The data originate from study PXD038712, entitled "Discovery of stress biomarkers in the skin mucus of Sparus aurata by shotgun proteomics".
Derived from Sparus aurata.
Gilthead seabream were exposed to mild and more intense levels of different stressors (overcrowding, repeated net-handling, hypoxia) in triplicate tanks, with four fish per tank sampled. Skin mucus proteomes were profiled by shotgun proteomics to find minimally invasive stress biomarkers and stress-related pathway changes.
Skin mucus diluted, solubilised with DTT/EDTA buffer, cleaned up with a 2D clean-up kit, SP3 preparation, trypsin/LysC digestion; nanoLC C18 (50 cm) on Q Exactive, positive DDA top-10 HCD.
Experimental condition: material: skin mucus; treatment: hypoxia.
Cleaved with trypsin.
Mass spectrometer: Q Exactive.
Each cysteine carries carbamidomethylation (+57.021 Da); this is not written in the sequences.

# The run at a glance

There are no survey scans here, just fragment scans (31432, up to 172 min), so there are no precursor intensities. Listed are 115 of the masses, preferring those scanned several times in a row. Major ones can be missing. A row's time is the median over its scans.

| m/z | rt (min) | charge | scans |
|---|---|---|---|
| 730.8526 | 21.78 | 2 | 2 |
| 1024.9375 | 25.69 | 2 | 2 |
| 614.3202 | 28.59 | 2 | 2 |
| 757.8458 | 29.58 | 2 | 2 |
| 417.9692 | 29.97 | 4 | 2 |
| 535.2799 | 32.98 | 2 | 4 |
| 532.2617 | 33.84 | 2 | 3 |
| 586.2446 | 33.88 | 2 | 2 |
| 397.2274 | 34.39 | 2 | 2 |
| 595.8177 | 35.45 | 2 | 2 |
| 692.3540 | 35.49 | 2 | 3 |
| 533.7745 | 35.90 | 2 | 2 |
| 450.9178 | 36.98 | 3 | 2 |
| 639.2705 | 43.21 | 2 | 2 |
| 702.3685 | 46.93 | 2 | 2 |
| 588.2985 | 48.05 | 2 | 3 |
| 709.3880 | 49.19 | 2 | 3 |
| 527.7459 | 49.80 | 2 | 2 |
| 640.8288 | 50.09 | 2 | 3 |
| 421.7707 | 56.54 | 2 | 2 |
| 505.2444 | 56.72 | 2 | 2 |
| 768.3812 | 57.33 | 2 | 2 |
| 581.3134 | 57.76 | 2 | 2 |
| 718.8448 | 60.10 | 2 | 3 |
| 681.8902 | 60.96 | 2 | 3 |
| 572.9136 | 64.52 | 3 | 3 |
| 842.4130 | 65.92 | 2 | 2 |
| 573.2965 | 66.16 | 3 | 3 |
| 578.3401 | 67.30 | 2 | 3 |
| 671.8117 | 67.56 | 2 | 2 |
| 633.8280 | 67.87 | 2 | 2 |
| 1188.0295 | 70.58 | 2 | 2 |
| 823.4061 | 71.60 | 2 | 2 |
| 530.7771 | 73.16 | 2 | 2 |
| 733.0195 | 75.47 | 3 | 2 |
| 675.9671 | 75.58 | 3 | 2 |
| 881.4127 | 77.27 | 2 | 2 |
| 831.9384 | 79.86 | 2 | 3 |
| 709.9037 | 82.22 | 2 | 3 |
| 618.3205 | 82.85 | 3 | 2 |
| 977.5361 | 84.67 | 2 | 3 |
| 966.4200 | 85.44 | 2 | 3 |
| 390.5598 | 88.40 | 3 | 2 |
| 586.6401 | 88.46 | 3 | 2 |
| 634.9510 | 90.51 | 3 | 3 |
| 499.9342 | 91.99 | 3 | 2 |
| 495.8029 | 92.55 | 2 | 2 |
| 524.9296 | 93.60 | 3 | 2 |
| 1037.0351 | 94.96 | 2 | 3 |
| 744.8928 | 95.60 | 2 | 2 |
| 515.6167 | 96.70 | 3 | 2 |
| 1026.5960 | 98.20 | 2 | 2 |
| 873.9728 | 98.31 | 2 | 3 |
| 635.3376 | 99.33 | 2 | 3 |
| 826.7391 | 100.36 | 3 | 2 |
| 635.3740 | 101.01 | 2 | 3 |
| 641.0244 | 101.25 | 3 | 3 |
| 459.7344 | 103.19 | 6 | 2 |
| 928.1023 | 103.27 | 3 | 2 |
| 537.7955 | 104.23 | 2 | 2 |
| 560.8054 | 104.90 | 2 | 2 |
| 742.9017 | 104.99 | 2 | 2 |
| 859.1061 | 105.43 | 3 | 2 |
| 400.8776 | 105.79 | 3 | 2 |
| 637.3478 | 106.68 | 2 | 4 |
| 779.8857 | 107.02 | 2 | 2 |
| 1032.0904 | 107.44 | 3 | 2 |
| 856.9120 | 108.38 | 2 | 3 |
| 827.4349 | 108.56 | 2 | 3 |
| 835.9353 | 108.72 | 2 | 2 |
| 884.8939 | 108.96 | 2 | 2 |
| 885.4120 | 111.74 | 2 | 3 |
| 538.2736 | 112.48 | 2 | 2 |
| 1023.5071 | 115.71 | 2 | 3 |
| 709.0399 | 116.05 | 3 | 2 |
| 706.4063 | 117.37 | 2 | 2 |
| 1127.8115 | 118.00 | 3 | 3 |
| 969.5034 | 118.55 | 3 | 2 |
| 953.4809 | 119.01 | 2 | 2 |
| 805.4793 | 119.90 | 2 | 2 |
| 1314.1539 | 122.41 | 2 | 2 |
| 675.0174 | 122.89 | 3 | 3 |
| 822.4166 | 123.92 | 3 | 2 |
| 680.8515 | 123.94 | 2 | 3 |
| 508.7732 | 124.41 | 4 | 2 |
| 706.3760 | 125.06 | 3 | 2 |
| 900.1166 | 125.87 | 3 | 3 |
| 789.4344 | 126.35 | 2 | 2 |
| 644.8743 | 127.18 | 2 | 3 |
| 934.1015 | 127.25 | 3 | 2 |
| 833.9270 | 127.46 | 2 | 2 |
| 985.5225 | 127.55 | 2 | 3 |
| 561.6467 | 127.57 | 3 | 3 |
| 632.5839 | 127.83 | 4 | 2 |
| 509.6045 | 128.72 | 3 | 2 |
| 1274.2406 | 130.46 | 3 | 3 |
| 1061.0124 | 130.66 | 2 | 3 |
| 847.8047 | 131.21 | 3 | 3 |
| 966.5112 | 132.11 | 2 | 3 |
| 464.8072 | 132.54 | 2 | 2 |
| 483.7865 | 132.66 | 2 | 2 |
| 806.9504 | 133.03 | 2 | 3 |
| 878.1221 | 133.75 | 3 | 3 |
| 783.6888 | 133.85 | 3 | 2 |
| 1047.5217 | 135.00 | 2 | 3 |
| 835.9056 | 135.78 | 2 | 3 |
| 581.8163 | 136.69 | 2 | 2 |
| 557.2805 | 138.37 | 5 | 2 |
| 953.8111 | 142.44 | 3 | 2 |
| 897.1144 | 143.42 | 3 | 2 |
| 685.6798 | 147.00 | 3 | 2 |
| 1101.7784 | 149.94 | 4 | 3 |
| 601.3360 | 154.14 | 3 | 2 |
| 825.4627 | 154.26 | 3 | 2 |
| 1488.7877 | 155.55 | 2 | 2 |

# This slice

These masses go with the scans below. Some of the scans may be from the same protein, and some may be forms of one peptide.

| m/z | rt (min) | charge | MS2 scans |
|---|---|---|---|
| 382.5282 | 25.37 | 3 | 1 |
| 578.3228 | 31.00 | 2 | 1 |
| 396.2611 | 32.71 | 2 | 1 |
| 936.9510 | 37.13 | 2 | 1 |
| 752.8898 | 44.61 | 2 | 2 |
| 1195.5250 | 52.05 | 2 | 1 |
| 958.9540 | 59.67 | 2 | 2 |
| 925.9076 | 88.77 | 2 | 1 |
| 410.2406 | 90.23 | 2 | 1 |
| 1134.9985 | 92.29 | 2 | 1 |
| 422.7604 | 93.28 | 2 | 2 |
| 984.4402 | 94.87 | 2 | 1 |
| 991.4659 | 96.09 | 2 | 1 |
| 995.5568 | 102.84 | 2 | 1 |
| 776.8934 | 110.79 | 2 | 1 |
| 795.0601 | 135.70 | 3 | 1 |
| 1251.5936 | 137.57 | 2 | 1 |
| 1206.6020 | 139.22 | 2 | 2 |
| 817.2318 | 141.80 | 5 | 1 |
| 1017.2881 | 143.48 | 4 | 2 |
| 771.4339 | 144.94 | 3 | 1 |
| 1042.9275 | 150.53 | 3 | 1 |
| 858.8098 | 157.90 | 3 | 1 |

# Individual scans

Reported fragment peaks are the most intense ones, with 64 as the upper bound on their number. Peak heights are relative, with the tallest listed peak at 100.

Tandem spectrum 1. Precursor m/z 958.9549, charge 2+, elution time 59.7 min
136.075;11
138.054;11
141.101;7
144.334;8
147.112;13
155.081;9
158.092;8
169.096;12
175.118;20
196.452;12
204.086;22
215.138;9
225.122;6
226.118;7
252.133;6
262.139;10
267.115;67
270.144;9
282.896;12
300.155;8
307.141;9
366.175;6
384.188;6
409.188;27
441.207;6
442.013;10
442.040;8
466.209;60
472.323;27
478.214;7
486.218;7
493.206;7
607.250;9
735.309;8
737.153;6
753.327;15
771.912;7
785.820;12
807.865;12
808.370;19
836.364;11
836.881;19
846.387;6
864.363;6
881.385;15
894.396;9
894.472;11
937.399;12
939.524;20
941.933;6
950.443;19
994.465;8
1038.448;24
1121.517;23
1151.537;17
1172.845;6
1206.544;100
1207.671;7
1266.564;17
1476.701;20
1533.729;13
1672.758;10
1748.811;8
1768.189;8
Interpretation: PATNGPLDLTTTQNGECK
Conf.: confident, 99%
Runners-up: nothing close
Protein: Clustered mitochondria protein homolog (CLUH, A0A671XM97)
Ion assignments: a2 = 141.101, y1 = 147.112, b2 = 169.096, b3-H2O = 252.133, b3 = 270.144, y2 = 307.141, b4-H2O = 366.175, b4 = 384.188, b5 = 441.207, y4 = 493.206, y5 = 607.250, y6 = 735.309, y7 = 836.364, y8 = 937.399, precursor-NH3++ = 950.443, y9 = 1038.448, y10 = 1151.537, y11 = 1266.564, y13 = 1476.701, y14 = 1533.729, y16 = 1748.811

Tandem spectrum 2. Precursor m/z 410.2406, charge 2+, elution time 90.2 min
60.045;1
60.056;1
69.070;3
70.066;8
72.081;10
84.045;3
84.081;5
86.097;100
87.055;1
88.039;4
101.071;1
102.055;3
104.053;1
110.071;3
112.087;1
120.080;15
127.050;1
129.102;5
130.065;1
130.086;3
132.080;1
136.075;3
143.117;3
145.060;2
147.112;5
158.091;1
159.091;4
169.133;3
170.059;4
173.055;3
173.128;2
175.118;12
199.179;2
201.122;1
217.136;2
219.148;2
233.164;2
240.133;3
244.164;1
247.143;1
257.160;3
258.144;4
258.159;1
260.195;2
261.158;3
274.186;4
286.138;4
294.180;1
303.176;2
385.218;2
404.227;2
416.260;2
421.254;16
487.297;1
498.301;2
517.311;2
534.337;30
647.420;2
Interpretation: DGILFVR
Conf.: confident, 99%
Runners-up: nothing close
Protein: Epithelial splicing regulatory protein 1 (ESRP1, A0A671UHN3)
Ion assignments: imm. V = 72.081, imm. L/I = 86.097, a1 = 88.039, imm. R-NH3 = 112.087, imm. F = 120.080, a2 = 145.060, y1-NH3 = 158.091, b2 = 173.055, y1 = 175.118, int. FV-CO = 219.148, int. LF-CO = 233.164, int. FV = 247.143, y2-NH3 = 257.160, a3 = 258.144, int. LF = 261.158, y2 = 274.186, b3 = 286.138, y3-NH3 = 404.227, y3 = 421.254, y4-NH3 = 517.311, y4 = 534.337, y5 = 647.420

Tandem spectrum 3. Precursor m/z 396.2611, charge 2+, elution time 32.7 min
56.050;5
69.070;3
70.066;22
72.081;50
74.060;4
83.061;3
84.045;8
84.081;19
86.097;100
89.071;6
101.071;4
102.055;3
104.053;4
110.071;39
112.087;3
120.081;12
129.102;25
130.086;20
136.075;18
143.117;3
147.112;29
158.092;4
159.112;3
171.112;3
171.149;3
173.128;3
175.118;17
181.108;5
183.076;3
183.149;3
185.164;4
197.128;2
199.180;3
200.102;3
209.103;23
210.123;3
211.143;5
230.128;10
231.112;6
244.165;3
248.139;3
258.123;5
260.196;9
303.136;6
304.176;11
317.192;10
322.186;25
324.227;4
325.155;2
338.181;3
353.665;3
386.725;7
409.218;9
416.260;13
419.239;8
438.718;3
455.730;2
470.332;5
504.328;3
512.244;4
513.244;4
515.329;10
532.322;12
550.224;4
Interpretation: HAIPIIK
Conf.: confident, 98%
Runners-up: nothing close
Protein: RNA helicase (LOC115587515, A0A671TVN7)
Ion assignments: imm. P = 70.066, imm. K-NH3 = 84.081, imm. L/I = 86.097, imm. H = 110.071, y1-H2O = 129.102, y1-NH3 = 130.086, y1 = 147.112, a2 = 181.108, int. IP-CO = 183.149, b2 = 209.103, b4++ = 210.123, int. IP = 211.143, y2 = 260.196, b3-H2O = 304.176, b3 = 322.186, int. IPI = 324.227, b4 = 419.239, y4 = 470.332, a5 = 504.328, b5 = 532.322

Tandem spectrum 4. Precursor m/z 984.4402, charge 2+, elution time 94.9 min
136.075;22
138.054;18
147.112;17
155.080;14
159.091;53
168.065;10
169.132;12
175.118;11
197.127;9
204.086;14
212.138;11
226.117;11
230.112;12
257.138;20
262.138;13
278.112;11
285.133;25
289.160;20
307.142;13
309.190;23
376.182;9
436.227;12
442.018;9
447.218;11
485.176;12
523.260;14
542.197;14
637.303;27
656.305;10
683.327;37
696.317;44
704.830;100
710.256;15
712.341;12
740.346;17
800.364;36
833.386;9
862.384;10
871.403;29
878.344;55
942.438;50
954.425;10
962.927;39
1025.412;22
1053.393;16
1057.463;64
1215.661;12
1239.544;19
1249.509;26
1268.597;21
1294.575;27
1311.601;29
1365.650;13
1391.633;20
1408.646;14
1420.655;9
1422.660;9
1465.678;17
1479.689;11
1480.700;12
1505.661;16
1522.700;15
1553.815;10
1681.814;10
Interpretation: DGSWGGPPR(+0.98)DAAYNSFGGR
Conf.: fairly confident, 90%
Runners-up: nothing close
Protein: RNA helicase (LOC115587515, A0A671TVN7)
Ion assignments: imm. Y = 136.075, int. GP = 155.080, imm. W = 159.091, y1 = 175.118, int. YN = 278.112, y3 = 289.160, y4 = 436.227, b5-H2O = 485.176, y5 = 523.260, b6-H2O = 542.197, y6 = 637.303, y12++ = 656.305, y13-NH3++ = 696.317, y13++ = 704.830, y7 = 800.364, y8 = 871.403, y9 = 942.438, y10 = 1057.463, y12-NH3 = 1294.575, y12 = 1311.601, y13-NH3 = 1391.633, y13 = 1408.646, y14 = 1465.678, y15-NH3 = 1505.661, y15 = 1522.700

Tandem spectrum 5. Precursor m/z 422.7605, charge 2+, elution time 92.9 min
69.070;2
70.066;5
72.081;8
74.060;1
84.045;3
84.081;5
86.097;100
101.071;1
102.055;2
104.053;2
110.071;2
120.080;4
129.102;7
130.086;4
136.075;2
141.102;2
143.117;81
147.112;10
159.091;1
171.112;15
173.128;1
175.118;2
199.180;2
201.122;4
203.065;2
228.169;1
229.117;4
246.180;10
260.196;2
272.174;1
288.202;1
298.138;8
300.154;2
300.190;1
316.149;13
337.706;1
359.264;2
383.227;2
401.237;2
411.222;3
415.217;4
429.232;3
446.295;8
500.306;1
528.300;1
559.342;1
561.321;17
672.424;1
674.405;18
Interpretation: GLIDSLVK
Conf.: confident, 99%
Runners-up: nothing close
Protein: Plakophilin 1b (PKP1, A0A671YUV4)
Ion assignments: imm. V = 72.081, imm. K-NH3 = 84.081, imm. L/I = 86.097, y1-H2O = 129.102, y1-NH3 = 130.086, a2 = 143.117, y1 = 147.112, b2 = 171.112, int. SL-CO = 173.128, int. SL = 201.122, int. DS = 203.065, y2-H2O = 228.169, int. ID = 229.117, y2 = 246.180, int. IDS-H2O = 298.138, int. SLV = 300.190, int. IDS = 316.149, y6++ = 337.706, y3 = 359.264, int. DSLV = 415.217, int. LIDS = 429.232, y4 = 446.295, y5 = 561.321, y6 = 674.405

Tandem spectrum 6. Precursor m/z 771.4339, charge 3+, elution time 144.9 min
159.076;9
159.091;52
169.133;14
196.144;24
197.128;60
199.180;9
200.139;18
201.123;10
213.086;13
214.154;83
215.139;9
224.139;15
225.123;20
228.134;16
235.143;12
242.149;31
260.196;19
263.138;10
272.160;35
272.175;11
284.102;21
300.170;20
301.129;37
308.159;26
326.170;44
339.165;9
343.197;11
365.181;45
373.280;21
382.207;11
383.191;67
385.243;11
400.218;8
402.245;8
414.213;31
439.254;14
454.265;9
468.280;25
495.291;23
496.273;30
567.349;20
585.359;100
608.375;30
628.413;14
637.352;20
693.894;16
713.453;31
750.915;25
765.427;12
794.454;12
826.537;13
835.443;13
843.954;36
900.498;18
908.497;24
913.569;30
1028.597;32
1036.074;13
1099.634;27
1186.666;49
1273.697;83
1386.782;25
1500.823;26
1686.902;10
Interpretation: QLTGLLWNLSSADSLKPDLLK
Conf.: confident, 99%
Runners-up: nothing close
Protein: Plakophilin 1b (PKP1, A0A671YUV4)
Ion assignments: int. TG = 159.076, imm. W = 159.091, int. LT-H2O = 197.128, int. NL-CO = 200.139, int. LS = 201.123, int. PD = 213.086, a2 = 214.154, int. LT = 215.139, b2-H2O = 224.139, b2-NH3 = 225.123, int. NL = 228.134, b2 = 242.149, y2 = 260.196, int. LTG = 272.160, int. LW-CO = 272.175, int. LW = 300.170, int. WN = 301.129, b3-NH3 = 326.170, b3 = 343.197, y3 = 373.280, b4-H2O = 382.207, b4-NH3 = 383.191, int. LTGL = 385.243, b4 = 400.218, int. LWN = 414.213, int. PDLL = 439.254, int. LKPD = 454.265, b5-H2O = 495.291, b5-NH3 = 496.273, y5-H2O = 567.349, y5 = 585.359, b6-H2O = 608.375, y12++ = 637.352, y13++ = 693.894, y6 = 713.453, y14++ = 750.915, precursor-H2O+++ = 765.427, b7-H2O = 794.454, y7 = 826.537, y15-NH3++ = 835.443, y15++ = 843.954, y16++ = 900.498, b8-H2O = 908.497, y8 = 913.569, y9 = 1028.597, y19++ = 1036.074, y10 = 1099.634, y11 = 1186.666, y12 = 1273.697, y13 = 1386.782, y14 = 1500.823, y15 = 1686.902

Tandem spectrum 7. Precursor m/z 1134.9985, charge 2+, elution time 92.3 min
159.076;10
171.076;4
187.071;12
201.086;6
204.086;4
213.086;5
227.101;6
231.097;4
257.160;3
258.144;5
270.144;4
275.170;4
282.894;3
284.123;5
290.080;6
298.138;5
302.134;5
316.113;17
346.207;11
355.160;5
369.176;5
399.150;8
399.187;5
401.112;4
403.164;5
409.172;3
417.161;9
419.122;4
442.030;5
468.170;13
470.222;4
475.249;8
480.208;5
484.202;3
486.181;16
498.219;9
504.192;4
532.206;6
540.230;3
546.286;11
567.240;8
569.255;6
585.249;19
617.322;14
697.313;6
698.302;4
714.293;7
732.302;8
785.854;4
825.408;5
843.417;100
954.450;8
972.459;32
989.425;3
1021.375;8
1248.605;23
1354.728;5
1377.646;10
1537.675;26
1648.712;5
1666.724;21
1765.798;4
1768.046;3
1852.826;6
Interpretation: DAETSVECEIYEPEAAEAQK
Conf.: confident, 99%
Runners-up: nothing close
Protein: Fetuin B (LOC115591718, A0A671VS13)
Ion assignments: a2 = 159.076, b2 = 187.071, int. AE = 201.086, int. ET-H2O = 213.086, int. EP = 227.101, int. ET = 231.097, y2-H2O = 257.160, y2-NH3 = 258.144, y2 = 275.170, int. AET-H2O = 284.123, int. EC = 290.080, int. PEA = 298.138, int. AET = 302.134, b3 = 316.113, y3 = 346.207, int. PEAA = 369.176, b4-H2O = 399.150, int. ECE-H2O = 401.112, int. CEI = 403.164, b4 = 417.161, int. ECE = 419.122, y4 = 475.249, b5-H2O = 486.181, int. PEAAE = 498.219, b5 = 504.192, int. ECEI = 532.206, y5 = 546.286, int. PEAAEA = 569.255, b6-H2O = 585.249, y6 = 617.322, b7-H2O = 714.293, b7 = 732.302, y8-H2O = 825.408, y8 = 843.417, y9-H2O = 954.450, y9 = 972.459, b9 = 1021.375, y11 = 1248.605, y12 = 1377.646, y13 = 1537.675, y14-H2O = 1648.712, y14 = 1666.724, y15 = 1765.798, y16 = 1852.826

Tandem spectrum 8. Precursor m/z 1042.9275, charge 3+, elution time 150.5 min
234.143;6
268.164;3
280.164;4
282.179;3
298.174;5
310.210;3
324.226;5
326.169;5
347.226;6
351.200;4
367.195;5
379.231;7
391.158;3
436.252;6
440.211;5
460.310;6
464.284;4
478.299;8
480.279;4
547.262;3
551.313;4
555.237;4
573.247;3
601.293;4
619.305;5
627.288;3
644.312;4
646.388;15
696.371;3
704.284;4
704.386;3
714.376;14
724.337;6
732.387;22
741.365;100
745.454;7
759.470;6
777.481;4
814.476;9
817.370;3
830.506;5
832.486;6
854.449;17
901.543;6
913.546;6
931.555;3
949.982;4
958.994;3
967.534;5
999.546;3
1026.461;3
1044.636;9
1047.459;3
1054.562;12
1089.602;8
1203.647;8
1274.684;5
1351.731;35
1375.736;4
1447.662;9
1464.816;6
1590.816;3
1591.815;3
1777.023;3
Interpretation: YSSAPLIPVAPAPLVSVLPTVSLLPPPGSMR
Conf.: fairly confident, 90%
Runners-up: nothing close
Protein: Epithelial splicing regulatory protein 1 (ESRP1, A0A671UHN3)
Ion assignments: int. PVA = 268.164, int. PTV-H2O = 280.164, int. APL = 282.179, int. PTV = 298.174, int. IPV = 310.210, int. PLI = 324.226, int. PAPL = 379.231, b4-H2O = 391.158, int. PVAPA = 436.252, int. PAPLV = 478.299, y5 = 547.262, b6-H2O = 601.293, b6 = 619.305, y6-NH3 = 627.288, y6 = 644.312, b7-H2O = 714.376, y7-NH3 = 724.337, b7 = 732.387, y7 = 741.365, y8 = 854.449, y9 = 967.534, b10 = 999.546, y10 = 1054.562, y13 = 1351.731, y14 = 1464.816

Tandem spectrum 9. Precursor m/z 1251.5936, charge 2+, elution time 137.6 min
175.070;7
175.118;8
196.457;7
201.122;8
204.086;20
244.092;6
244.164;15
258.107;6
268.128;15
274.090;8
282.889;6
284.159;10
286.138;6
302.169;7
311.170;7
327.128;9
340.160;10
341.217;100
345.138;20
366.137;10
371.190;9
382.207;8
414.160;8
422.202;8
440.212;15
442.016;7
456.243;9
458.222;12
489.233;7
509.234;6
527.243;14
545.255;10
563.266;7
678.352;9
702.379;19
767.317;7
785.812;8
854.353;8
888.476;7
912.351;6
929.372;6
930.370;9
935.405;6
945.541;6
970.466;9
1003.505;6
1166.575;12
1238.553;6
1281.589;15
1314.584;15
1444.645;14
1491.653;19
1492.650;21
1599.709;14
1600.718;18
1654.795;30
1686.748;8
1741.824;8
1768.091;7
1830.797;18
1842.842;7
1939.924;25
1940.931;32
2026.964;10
Interpretation: SSSTLSPTSPIYDYDSVFVDPPK
Conf.: confident, 99%
Runners-up: nothing close
Protein: Plakophilin 1b (PKP1, A0A671YUV4)
Ion assignments: b2 = 175.070, int. LS = 201.122, b3-H2O = 244.092, y2 = 244.164, int. SPT-H2O = 268.128, int. STL-H2O = 284.159, int. SPT = 286.138, int. STL = 302.169, y3 = 341.217, b4-H2O = 345.138, y4 = 456.243, b5-H2O = 458.222, int. PIYD = 489.233, b6-H2O = 545.255, b6 = 563.266, y6 = 702.379, int. PIYDYD = 767.317, y8 = 888.476, y17++ = 970.466, y9 = 1003.505, y10 = 1166.575, y11 = 1281.589, y12 = 1444.645, y14 = 1654.795, y15 = 1741.824, y17 = 1939.924, y17 iso1 = 1940.931, y18 = 2026.964

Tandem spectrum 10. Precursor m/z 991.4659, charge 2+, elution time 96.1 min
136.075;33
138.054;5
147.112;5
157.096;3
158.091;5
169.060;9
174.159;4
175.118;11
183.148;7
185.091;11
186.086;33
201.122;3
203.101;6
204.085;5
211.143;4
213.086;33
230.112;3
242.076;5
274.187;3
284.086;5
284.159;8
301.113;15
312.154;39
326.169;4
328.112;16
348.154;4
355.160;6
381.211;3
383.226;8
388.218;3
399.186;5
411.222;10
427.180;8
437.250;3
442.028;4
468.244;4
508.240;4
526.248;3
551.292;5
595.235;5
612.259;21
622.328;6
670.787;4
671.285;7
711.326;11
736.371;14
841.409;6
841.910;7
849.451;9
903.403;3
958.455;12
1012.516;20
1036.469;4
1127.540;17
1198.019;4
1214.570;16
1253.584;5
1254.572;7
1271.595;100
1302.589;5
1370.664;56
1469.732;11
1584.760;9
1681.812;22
Interpretation: NADPDVVGSDYINANYVR
Conf.: confident, 99%
Runners-up: nothing close
Protein: protein-tyrosine-phosphatase (PTPN6, A0A671WLW3)
Ion assignments: imm. Y = 136.075, int. VG = 157.096, a2 = 158.091, b2-NH3 = 169.060, y1 = 175.118, int. DP-CO = 185.091, b2 = 186.086, int. DP = 213.086, y2 = 274.187, b3-NH3 = 284.086, b3 = 301.113, int. PDV = 312.154, int. DPD = 328.112, int. PDVV = 411.222, int. DPDV = 427.180, y3 = 437.250, int. PDVVG = 468.244, y4 = 551.292, b6-NH3 = 595.235, b6 = 612.259, y5 = 622.328, b7 = 711.326, y6 = 736.371, y15++ = 841.409, y15++ iso1 = 841.910, y7 = 849.451, y8 = 1012.516, y9 = 1127.540, y10 = 1214.570, y11-H2O = 1253.584, y11-NH3 = 1254.572, y11 = 1271.595, y12 = 1370.664, y13 = 1469.732, y14 = 1584.760, y15 = 1681.812

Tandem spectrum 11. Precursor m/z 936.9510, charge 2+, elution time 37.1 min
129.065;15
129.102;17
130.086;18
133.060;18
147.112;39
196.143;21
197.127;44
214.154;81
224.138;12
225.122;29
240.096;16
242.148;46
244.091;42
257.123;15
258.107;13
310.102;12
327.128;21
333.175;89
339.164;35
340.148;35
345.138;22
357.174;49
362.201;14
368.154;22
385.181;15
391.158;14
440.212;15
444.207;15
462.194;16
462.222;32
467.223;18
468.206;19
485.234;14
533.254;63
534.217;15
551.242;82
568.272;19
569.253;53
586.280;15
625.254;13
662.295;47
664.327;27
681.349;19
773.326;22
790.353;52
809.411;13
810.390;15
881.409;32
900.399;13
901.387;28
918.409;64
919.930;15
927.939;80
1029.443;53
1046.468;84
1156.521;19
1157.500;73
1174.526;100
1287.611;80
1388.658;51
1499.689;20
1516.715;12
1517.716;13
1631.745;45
Interpretation: QLDQTLQQQQEAEGEK
Conf.: confident, 99%
Runners-up: nothing close
Protein: protein-tyrosine-phosphatase (PTPN6, A0A671WLW3)
Ion assignments: y1-H2O = 129.102, y1-NH3 = 130.086, y1 = 147.112, a2 = 214.154, b2-H2O = 224.138, b2-NH3 = 225.122, int. QE-H2O = 240.096, b2 = 242.148, int. DQ = 244.091, int. QQ = 257.123, int. QE = 258.107, int. DQT-H2O = 327.128, y3 = 333.175, b3-H2O = 339.164, b3-NH3 = 340.148, int. DQT = 345.138, b3 = 357.174, int. QQQ = 385.181, y4-H2O = 444.207, y4 = 462.222, b4-H2O = 467.223, b4-NH3 = 468.206, b4 = 485.234, y5 = 533.254, b5-H2O = 568.272, b5-NH3 = 569.253, b5 = 586.280, y6 = 662.295, b6-H2O = 681.349, y7-NH3 = 773.326, y7 = 790.353, b7-H2O = 809.411, b7-NH3 = 810.390, y8-H2O = 900.399, y8-NH3 = 901.387, y8 = 918.409, precursor-H2O++ = 927.939, y9-NH3 = 1029.443, y9 = 1046.468, y10-H2O = 1156.521, y10-NH3 = 1157.500, y10 = 1174.526, y11 = 1287.611, y12 = 1388.658, y13-NH3 = 1499.689, y13 = 1516.715, y13 iso1 = 1517.716, y14 = 1631.745

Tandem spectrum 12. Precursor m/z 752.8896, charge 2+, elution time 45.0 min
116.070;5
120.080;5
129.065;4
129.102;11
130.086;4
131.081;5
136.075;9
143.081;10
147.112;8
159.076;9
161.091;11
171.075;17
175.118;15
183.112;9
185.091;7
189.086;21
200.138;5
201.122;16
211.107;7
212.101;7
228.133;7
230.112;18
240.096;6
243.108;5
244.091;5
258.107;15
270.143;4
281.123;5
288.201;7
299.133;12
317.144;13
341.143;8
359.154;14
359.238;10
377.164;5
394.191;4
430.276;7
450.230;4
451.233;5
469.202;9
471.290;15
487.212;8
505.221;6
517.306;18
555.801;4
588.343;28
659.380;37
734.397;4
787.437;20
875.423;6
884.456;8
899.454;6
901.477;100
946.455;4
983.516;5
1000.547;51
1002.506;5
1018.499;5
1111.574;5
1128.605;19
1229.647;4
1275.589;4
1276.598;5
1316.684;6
Interpretation: STSTQVNQAASAALR
Conf.: confident, 99%
Runners-up: nothing close
Protein: Plakophilin 1b (PKP1, A0A671YUV4)
Ion assignments: int. AS-CO = 131.081, int. AA = 143.081, int. AS = 159.076, a2 = 161.091, b2-H2O = 171.075, y1 = 175.118, b2 = 189.086, int. QV-CO = 200.138, int. TQ-H2O = 212.101, int. QV = 228.133, int. TQ = 230.112, int. NQ = 243.108, b3-H2O = 258.107, y2 = 288.201, int. STQ-H2O = 299.133, int. STQ = 317.144, b4-H2O = 359.154, y3 = 359.238, b4 = 377.164, y4 = 430.276, b5-H2O = 487.212, b5 = 505.221, y5 = 517.306, y11-H2O++ = 555.801, y6 = 588.343, y7 = 659.380, y8 = 787.437, y9-NH3 = 884.456, y9 = 901.477, y10-NH3 = 983.516, y10 = 1000.547, y11-NH3 = 1111.574, y11 = 1128.605, y12 = 1229.647, y13 = 1316.684

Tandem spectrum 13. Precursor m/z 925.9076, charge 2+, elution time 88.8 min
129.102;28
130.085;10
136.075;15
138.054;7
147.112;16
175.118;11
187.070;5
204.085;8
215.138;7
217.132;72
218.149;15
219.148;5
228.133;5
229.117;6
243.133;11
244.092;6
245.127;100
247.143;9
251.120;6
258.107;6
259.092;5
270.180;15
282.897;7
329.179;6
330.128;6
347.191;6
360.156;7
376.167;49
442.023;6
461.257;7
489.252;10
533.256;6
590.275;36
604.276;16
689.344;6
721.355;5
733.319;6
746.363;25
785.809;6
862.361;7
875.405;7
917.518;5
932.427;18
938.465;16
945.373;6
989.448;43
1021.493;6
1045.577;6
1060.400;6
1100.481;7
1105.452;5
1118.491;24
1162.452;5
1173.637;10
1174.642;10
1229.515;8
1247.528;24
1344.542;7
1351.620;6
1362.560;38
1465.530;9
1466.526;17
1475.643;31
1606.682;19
Interpretation: PFMLDEEGGEGVGGEEAK
Conf.: confident, 99%
Runners-up: nothing close
Protein: Eukaryotic translation initiation factor 2 subunit 2 (EIF2S2, A0A671VTR2)
Ion assignments: y1-H2O = 129.102, y1-NH3 = 130.085, y1 = 147.112, int. EG = 187.070, a2 = 217.132, y2 = 218.149, int. LD = 229.117, int. EGG = 244.092, b2 = 245.127, int. EE = 259.092, y3-H2O = 329.179, int. EEA = 330.128, y3 = 347.191, int. MLD = 360.156, b3 = 376.167, a4 = 461.257, b4 = 489.252, y5 = 533.256, y6 = 590.275, b5 = 604.276, y7 = 689.344, b6 = 733.319, y8 = 746.363, b7 = 862.361, y9 = 875.405, y10 = 932.427, y11 = 989.448, y12-H2O = 1100.481, b10 = 1105.452, y12 = 1118.491, y13-H2O = 1229.515, y13 = 1247.528, y14-H2O = 1344.542, y14 = 1362.560, y15 = 1475.643, y16 = 1606.682

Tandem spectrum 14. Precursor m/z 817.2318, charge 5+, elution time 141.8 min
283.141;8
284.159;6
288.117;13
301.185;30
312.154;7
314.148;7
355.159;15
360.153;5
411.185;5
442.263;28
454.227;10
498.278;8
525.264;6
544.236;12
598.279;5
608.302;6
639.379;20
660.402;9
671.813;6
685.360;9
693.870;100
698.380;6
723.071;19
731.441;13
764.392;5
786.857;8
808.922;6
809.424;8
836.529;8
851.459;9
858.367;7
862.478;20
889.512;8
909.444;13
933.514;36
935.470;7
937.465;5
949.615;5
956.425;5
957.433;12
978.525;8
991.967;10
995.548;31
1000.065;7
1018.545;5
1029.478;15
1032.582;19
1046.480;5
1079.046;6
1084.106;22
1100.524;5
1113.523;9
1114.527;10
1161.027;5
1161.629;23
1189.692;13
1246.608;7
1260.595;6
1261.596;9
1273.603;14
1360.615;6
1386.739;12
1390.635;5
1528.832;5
Interpretation: MLPAMDRPM(+15.99)TLPSFPDVPAGGPEVGVTLPLKPDPQIPGK
Conf.: doubtful, 30%
Runners-up: MLPAM(+15.99)DRPMTLPSFPDVPAGGPEVGVTLPLKPDPQIPGK [doubtful, 20%]; M(+15.99)LPAMDRPMTLPSFPDVPAGGPEVGVTLPLKPDPQIPGK [doubtful, 10%]; something else [tentative, 40%]
Protein: Fetuin B (LOC115591718, A0A671VS13), if the peptide is right
Ion assignments for the leading candidate: y3-NH3 = 284.159, y3 = 301.185, y6 = 639.379, y22+++ = 723.071, y8 = 851.459, y20++ = 1000.065, y22++ = 1084.106, y11 = 1189.692, b11 = 1273.603

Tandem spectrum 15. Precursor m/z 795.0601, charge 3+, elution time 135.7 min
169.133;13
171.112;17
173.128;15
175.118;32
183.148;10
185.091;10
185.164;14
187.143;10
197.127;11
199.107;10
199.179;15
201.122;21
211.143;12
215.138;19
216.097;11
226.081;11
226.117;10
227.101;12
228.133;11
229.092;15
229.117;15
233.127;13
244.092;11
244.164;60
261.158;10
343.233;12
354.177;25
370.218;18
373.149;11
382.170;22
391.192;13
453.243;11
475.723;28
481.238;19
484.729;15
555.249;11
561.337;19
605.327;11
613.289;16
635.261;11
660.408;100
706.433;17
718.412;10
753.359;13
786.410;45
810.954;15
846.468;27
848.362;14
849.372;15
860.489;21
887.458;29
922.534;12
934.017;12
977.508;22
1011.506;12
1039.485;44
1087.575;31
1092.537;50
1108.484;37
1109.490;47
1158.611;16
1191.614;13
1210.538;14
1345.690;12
Interpretation: NRVPGGGDNTAWASLTPNELWK
Conf.: fairly confident, 90%
Runners-up: nothing close
Protein: Clustered mitochondria protein homolog (CLUH, A0A671XM97)
Ion assignments: b3 = 370.218, b10-H2O++ = 475.723, b10++ = 484.729, b12++ = 613.289, b8 = 753.359, y6 = 786.410, y7 = 887.458, b11 = 1039.485, y9 = 1087.575, y10 = 1158.611

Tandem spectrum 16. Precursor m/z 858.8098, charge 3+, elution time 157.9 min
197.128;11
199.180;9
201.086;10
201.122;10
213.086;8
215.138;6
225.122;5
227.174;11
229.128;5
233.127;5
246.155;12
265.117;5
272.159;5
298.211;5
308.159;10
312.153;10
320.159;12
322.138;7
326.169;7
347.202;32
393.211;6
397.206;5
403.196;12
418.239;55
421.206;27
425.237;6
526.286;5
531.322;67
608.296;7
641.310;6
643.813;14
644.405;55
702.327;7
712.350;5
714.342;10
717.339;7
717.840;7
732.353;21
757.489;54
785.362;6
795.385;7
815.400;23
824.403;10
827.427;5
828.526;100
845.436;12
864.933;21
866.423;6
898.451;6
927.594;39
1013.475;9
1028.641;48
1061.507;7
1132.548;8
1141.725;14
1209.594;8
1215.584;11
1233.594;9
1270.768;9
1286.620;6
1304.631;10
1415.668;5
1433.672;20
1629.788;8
Interpretation: VGYTPDVLTDATAELTVALLLATAR
Conf.: confident, 99%
Runners-up: nothing close
Protein: Glyoxylate reductase/hydroxypyruvate reductase (GRHPR, A0A671WYR7)
Ion assignments: int. LT-H2O = 197.128, int. LL-CO = 199.180, int. AE = 201.086, int. TV = 201.122, int. PD = 213.086, int. LT = 215.138, int. LL = 227.174, y2-NH3 = 229.128, y2 = 246.155, int. YT = 265.117, int. TVA = 272.159, int. ALL = 298.211, int. PDV = 312.153, b3 = 320.159, int. GYT = 322.138, y3 = 347.202, a4 = 393.211, b4-H2O = 403.196, y4 = 418.239, b4 = 421.206, int. PDVL = 425.237, int. PDVLT = 526.286, y5 = 531.322, int. PDVLTD = 641.310, y6 = 644.405, b7-H2O = 714.342, b7 = 732.353, y7 = 757.489, b8-H2O = 827.427, y8 = 828.526, b8 = 845.436, y9 = 927.594, y10 = 1028.641, b10 = 1061.507, b11 = 1132.548, y11 = 1141.725, b12-H2O = 1215.584, b12 = 1233.594, y12 = 1270.768, b13-H2O = 1286.620, b13 = 1304.631, b14-H2O = 1415.668, b14 = 1433.672, b16-H2O = 1629.788

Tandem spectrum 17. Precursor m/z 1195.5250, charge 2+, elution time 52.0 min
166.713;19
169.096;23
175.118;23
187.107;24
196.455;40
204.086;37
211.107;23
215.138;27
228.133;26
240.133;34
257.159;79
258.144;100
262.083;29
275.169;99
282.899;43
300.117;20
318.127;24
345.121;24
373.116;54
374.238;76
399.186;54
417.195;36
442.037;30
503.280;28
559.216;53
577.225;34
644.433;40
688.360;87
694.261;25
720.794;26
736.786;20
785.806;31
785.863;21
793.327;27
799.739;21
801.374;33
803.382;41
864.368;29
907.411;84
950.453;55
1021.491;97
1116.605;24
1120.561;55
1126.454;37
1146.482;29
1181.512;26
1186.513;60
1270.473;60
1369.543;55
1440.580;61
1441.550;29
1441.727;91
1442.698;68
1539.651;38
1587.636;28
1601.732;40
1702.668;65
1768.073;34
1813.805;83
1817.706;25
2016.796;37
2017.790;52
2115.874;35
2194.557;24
Interpretation: VSETCPDCPSHVAFDNAEVQK
Conf.: confident, 99%
Runners-up: nothing close
Protein: Fetuin B (LOC115591718, A0A671VS13)
Ion assignments: b2-H2O = 169.096, b2 = 187.107, int. VQ = 228.133, y2-H2O = 257.159, y2-NH3 = 258.144, int. TC = 262.083, y2 = 275.169, int. SET-H2O = 300.117, int. SET = 318.127, int. CPS = 345.121, int. CPD = 373.116, y3 = 374.238, b4-H2O = 399.186, b4 = 417.195, y4 = 503.280, b5-H2O = 559.216, b5 = 577.225, y6 = 688.360, int. PDCPSH = 694.261, b13++ = 720.794, y14++ = 801.374, y7 = 803.382, y16++ = 907.411, y8 = 950.453, y9 = 1021.491, y10 = 1120.561, precursor-H2O++ = 1186.513, b11 = 1270.473, b12 = 1369.543, b13 = 1440.580, b14 = 1587.636, y14 = 1601.732, b15 = 1702.668, y16 = 1813.805, b18 = 2016.796, b18 iso1 = 2017.790, b19 = 2115.874

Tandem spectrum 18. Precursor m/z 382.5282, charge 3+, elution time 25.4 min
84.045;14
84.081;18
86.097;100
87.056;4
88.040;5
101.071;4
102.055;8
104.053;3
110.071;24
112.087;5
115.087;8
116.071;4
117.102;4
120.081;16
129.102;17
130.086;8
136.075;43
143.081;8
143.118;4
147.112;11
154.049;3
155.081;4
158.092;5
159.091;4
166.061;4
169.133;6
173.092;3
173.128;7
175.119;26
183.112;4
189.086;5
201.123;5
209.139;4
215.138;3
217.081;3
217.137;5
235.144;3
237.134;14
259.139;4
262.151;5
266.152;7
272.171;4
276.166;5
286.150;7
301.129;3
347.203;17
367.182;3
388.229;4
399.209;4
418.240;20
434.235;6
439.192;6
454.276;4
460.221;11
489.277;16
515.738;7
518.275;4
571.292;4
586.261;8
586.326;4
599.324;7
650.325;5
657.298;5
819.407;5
Interpretation: VHSDFAAAATR
Conf.: confident, 99%
Runners-up: nothing close
Protein: Clustered mitochondria protein homolog (CLUH, A0A671XM97)
Ion assignments: imm. D = 88.040, imm. H = 110.071, imm. R-NH3 = 112.087, imm. F = 120.081, y1-NH3 = 158.092, y1 = 175.119, a2 = 209.139, b2 = 237.134, y2-NH3 = 259.139, y2 = 276.166, y3 = 347.203, y4 = 418.240, b4 = 439.192, y5 = 489.277, b5 = 586.261, b6 = 657.298

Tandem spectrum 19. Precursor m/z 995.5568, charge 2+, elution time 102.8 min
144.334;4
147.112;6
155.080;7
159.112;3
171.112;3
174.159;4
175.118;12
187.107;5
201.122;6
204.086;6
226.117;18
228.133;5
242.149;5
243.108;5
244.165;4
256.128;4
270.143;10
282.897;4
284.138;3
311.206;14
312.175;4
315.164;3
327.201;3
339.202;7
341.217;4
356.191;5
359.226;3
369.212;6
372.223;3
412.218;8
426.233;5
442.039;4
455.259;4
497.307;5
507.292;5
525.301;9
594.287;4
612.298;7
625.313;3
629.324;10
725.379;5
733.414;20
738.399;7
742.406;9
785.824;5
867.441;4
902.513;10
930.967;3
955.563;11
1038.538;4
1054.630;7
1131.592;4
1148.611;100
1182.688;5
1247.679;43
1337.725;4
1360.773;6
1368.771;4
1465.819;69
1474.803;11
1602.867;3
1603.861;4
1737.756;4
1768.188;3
Interpretation: VSPGAIPWQVSIQVRPQK
Conf.: fairly confident, 90%
Runners-up: nothing close
Protein: trypsin (LOC115596837, A0A671WY39)
Ion assignments: y1 = 147.112, a2 = 159.112, b2 = 187.107, int. PGA = 226.117, int. GAI = 242.149, int. QVS = 315.164, int. PGAI = 339.202, int. IQV = 341.217, y3 = 372.223, b5 = 412.218, a6 = 497.307, b6-H2O = 507.292, b6 = 525.301, y12++ = 733.414, y16++ = 902.513, y8 = 955.563, y9 = 1054.630, y10 = 1182.688, y11 = 1368.771, y12 = 1465.819
Likely also present: ISSVQNIVPALEIANQHR, 2+, precursor 995.05. Ions: y1 = 175.118, b2 = 201.122, y2 = 312.175, y5 = 625.313, b6 = 629.324, y6 = 738.399, b7 = 742.406, y7 = 867.441, y10 = 1148.611, y11 = 1247.679, y13 = 1474.803, y14 = 1602.867

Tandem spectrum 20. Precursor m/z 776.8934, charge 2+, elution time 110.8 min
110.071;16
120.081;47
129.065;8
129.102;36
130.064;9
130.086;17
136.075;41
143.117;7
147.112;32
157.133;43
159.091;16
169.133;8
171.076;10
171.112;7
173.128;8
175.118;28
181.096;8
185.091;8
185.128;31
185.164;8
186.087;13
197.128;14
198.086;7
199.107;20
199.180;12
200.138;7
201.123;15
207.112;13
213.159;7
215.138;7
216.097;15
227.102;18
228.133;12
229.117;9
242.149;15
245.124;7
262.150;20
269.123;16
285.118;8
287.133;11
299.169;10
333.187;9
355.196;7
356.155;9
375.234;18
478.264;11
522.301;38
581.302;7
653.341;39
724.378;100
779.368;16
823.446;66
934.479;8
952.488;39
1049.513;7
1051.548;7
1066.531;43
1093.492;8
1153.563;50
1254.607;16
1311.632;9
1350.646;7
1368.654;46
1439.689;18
Interpretation: IAGGTSNEVAMFLSR
Conf.: confident, 99%
Runners-up: nothing close
Protein: Epithelial splicing regulatory protein 1 (ESRP1, A0A671UHN3)
Ion assignments: imm. F = 120.081, int. AG = 129.065, int. VA-CO = 143.117, a2 = 157.133, int. VA = 171.112, int. LS-CO = 173.128, y1 = 175.118, b2 = 185.128, int. AGG = 186.087, int. GGT-H2O = 198.086, int. LS = 201.123, int. GGT = 216.097, int. EV = 229.117, b3 = 242.149, y2-NH3 = 245.124, y2 = 262.150, int. AGGT = 287.133, b4 = 299.169, y3 = 375.234, y4 = 522.301, y5 = 653.341, y6 = 724.378, y7 = 823.446, y8-H2O = 934.479, y8 = 952.488, y9-NH3 = 1049.513, y9 = 1066.531, y10 = 1153.563, y11 = 1254.607, y12 = 1311.632, y13-H2O = 1350.646, y13 = 1368.654, y14 = 1439.689

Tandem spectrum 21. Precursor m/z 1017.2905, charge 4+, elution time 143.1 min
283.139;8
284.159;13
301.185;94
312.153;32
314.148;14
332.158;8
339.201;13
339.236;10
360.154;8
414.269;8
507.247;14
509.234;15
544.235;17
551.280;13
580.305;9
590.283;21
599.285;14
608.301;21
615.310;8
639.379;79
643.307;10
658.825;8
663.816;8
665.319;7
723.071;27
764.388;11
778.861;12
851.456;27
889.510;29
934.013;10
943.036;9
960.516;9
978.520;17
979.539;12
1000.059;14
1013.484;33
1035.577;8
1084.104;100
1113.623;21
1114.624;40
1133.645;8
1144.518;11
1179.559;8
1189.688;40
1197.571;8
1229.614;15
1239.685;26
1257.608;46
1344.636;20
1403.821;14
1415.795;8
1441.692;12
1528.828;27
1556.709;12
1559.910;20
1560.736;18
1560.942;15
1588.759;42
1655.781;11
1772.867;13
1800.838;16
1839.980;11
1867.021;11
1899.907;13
Interpretation: MLPAMDRPMTLPSFPDVPAGGPEVGVTLPLKPDPQIPGK
Conf.: fairly confident, 85%
Runners-up: something else [doubtful, 15%]
Protein: Fetuin B (LOC115591718, A0A671VS13)
Ion assignments: int. PAGG = 283.139, y3-NH3 = 284.159, y3 = 301.185, int. PDV = 312.153, int. PSF-H2O = 314.148, int. PSF = 332.158, int. PQI = 339.201, int. PLK = 339.236, int. FPD = 360.154, y4 = 414.269, int. PAGGPE = 509.234, int. PSFPD = 544.235, int. PDPQI = 551.280, y6 = 639.379, int. PSFPDV = 643.307, y22+++ = 723.071, y8 = 851.456, y18++ = 943.036, y20++ = 1000.059, y21++ = 1035.577, y22++ = 1084.104, y23++ = 1133.645, b10 = 1144.518, y11 = 1189.688, a11 = 1229.614, y25++ = 1239.685, b11 = 1257.608, y13 = 1403.821, b13 = 1441.692, y15 = 1559.910, b14 = 1588.759, b16 = 1800.838, b17 = 1899.907

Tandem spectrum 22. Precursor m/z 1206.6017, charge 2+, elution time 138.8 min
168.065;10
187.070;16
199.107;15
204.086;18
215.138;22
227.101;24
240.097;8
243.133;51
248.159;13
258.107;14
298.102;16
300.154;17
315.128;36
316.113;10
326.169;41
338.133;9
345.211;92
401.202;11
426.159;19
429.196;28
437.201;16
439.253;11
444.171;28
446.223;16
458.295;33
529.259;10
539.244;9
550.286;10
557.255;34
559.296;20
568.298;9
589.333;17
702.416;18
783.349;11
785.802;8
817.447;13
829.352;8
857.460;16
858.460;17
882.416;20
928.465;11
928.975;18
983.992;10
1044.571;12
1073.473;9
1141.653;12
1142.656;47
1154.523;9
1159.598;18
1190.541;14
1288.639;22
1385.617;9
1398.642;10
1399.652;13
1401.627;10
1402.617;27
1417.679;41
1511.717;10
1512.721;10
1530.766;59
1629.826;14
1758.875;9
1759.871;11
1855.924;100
Interpretation: IEGEQPEVLEEDNLDLMLPTK
Conf.: confident, 99%
Runners-up: nothing close
Protein: Eukaryotic translation initiation factor 2 subunit 2 (EIF2S2, A0A671VTR2)
Ion assignments: int. EG = 187.070, int. PT = 199.107, a2 = 215.138, int. PE = 227.101, int. EQ-H2O = 240.097, b2 = 243.133, y2 = 248.159, int. EQ = 258.107, int. EGE-H2O = 298.102, b3 = 300.154, int. GEQ = 315.128, int. EGE = 316.113, int. PEV = 326.169, y3 = 345.211, a4 = 401.202, b4 = 429.196, int. PEVL = 439.253, int. EGEQ = 444.171, y4 = 458.295, a5 = 529.259, b5-H2O = 539.244, b5 = 557.255, int. PEVLE = 568.298, y5 = 589.333, y6 = 702.416, b7 = 783.349, y7 = 817.447, b8 = 882.416, y16++ = 928.465, y16++ iso1 = 928.975, y17-NH3++ = 983.992, y9 = 1044.571, y10 = 1159.598, y11 = 1288.639, y12 = 1417.679, y13 = 1530.766, y14 = 1629.826, y15 = 1758.875, y15 iso1 = 1759.871, y16 = 1855.924

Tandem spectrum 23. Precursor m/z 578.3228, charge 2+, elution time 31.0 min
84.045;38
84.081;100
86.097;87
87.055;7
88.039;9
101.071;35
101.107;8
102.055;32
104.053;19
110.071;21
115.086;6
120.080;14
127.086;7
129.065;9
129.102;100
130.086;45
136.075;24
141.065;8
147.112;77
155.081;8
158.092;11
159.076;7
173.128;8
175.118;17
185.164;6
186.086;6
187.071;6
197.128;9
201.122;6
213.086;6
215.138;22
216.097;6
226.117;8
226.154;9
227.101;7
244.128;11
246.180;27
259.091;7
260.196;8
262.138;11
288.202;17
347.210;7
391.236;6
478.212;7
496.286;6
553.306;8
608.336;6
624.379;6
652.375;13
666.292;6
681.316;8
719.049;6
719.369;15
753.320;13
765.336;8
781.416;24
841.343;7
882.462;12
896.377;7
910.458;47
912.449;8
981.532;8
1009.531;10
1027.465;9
Interpretation: RLPEGVEEVK
Conf.: confident, 99%
Runners-up: nothing close
Protein: Glyoxylate reductase/hydroxypyruvate reductase (GRHPR, A0A671WYR7)
Ion assignments: imm. E-H2O = 84.045, imm. K-NH3 = 84.081, imm. L/I = 86.097, imm. K = 101.107, imm. E = 102.055, y1-H2O = 129.102, y1-NH3 = 130.086, y1 = 147.112, y2 = 246.180, b4 = 496.286, b5 = 553.306, a6 = 624.379, b6 = 652.375, b7 = 781.416, a8 = 882.462, b8 = 910.458, a9 = 981.532, b9 = 1009.531

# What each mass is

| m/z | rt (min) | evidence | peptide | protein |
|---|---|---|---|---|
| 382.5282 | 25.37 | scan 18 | VHSDFAAAATR | CLUH |
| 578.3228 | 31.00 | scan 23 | RLPEGVEEVK | GRHPR |
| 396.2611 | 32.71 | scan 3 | HAIPIIK | RNA helicase (A0A671TVN7) |
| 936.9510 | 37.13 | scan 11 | QLDQTLQQQQEAEGEK | PTPN6 |
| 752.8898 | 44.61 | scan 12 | STSTQVNQAASAALR | PKP1 |
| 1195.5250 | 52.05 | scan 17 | VSETCPDCPSHVAFDNAEVQK | Fetuin B (A0A671VS13) |
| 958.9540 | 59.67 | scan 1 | PATNGPLDLTTTQNGECK | CLUH |
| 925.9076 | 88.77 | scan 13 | PFMLDEEGGEGVGGEEAK | EIF2S2 |
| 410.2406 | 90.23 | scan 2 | DGILFVR | ESRP1 |
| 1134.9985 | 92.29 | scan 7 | DAETSVECEIYEPEAAEAQK | Fetuin B (A0A671VS13) |
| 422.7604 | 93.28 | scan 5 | GLIDSLVK | PKP1 |
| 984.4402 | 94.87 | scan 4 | DGSWGGPPR(+0.98)DAAYNSFGGR | RNA helicase (A0A671TVN7) |
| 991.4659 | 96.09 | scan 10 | NADPDVVGSDYINANYVR | PTPN6 |
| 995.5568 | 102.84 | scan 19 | VSPGAIPWQVSIQVRPQK | trypsin (A0A671WY39) |
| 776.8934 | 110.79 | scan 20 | IAGGTSNEVAMFLSR | ESRP1 |
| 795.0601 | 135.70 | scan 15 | NRVPGGGDNTAWASLTPNELWK | CLUH |
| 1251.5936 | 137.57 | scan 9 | SSSTLSPTSPIYDYDSVFVDPPK | PKP1 |
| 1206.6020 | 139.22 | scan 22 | IEGEQPEVLEEDNLDLMLPTK | EIF2S2 |
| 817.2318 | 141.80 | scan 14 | MLPAMDRPM(+15.99)TLPSFPDVPAGGPEVGVTLPLKPDPQIPGK (only a guess) | Fetuin B (A0A671VS13), if the peptide is right |
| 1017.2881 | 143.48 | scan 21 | MLPAMDRPMTLPSFPDVPAGGPEVGVTLPLKPDPQIPGK | Fetuin B (A0A671VS13) |
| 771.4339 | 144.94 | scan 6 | QLTGLLWNLSSADSLKPDLLK | PKP1 |
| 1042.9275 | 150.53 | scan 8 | YSSAPLIPVAPAPLVSVLPTVSLLPPPGSMR | ESRP1 |
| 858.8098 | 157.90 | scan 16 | VGYTPDVLTDATAELTVALLLATAR | GRHPR |

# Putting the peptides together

- Scans 1, 15 and 18: 3 peptides of Clustered mitochondria protein homolog (CLUH, A0A671XM97). These scans cover residues 433-443, 751-768 and 986-1007 of its 1401 residues.
- Scans 2, 8 and 20: 3 peptides of Epithelial splicing regulatory protein 1 (ESRP1, A0A671UHN3). These scans cover residues 334-348, 389-395 and 448-478 of its 743 residues.
- Scans 3 and 4: 2 peptides of RNA helicase (LOC115587515, A0A671TVN7). These scans cover residues 135-153 and 268-274 of its 738 residues.
- Scans 5, 6, 9 and 12: 4 peptides of Plakophilin 1b (PKP1, A0A671YUV4). These scans cover residues 51-73, 327-341, 378-398 and 451-458 of its 754 residues.
- Scans 7, 17 and 21: 3 peptides of Fetuin B (LOC115591718, A0A671VS13). These scans cover residues 228-248, 332-351 and 514-552 of its 592 residues. Scan 14 may belong here too.
- Scans 10 and 11: 2 peptides of protein-tyrosine-phosphatase (PTPN6, A0A671WLW3). These scans cover residues 227-242 and 294-311 of its 582 residues.
- Scans 13 and 22: 2 peptides of Eukaryotic translation initiation factor 2 subunit 2 (EIF2S2, A0A671VTR2). These scans cover residues 46-63 and 128-148 of its 356 residues.
- Scans 16 and 23: 2 peptides of Glyoxylate reductase/hydroxypyruvate reductase (GRHPR, A0A671WYR7). These scans cover residues 102-136 of its 329 residues.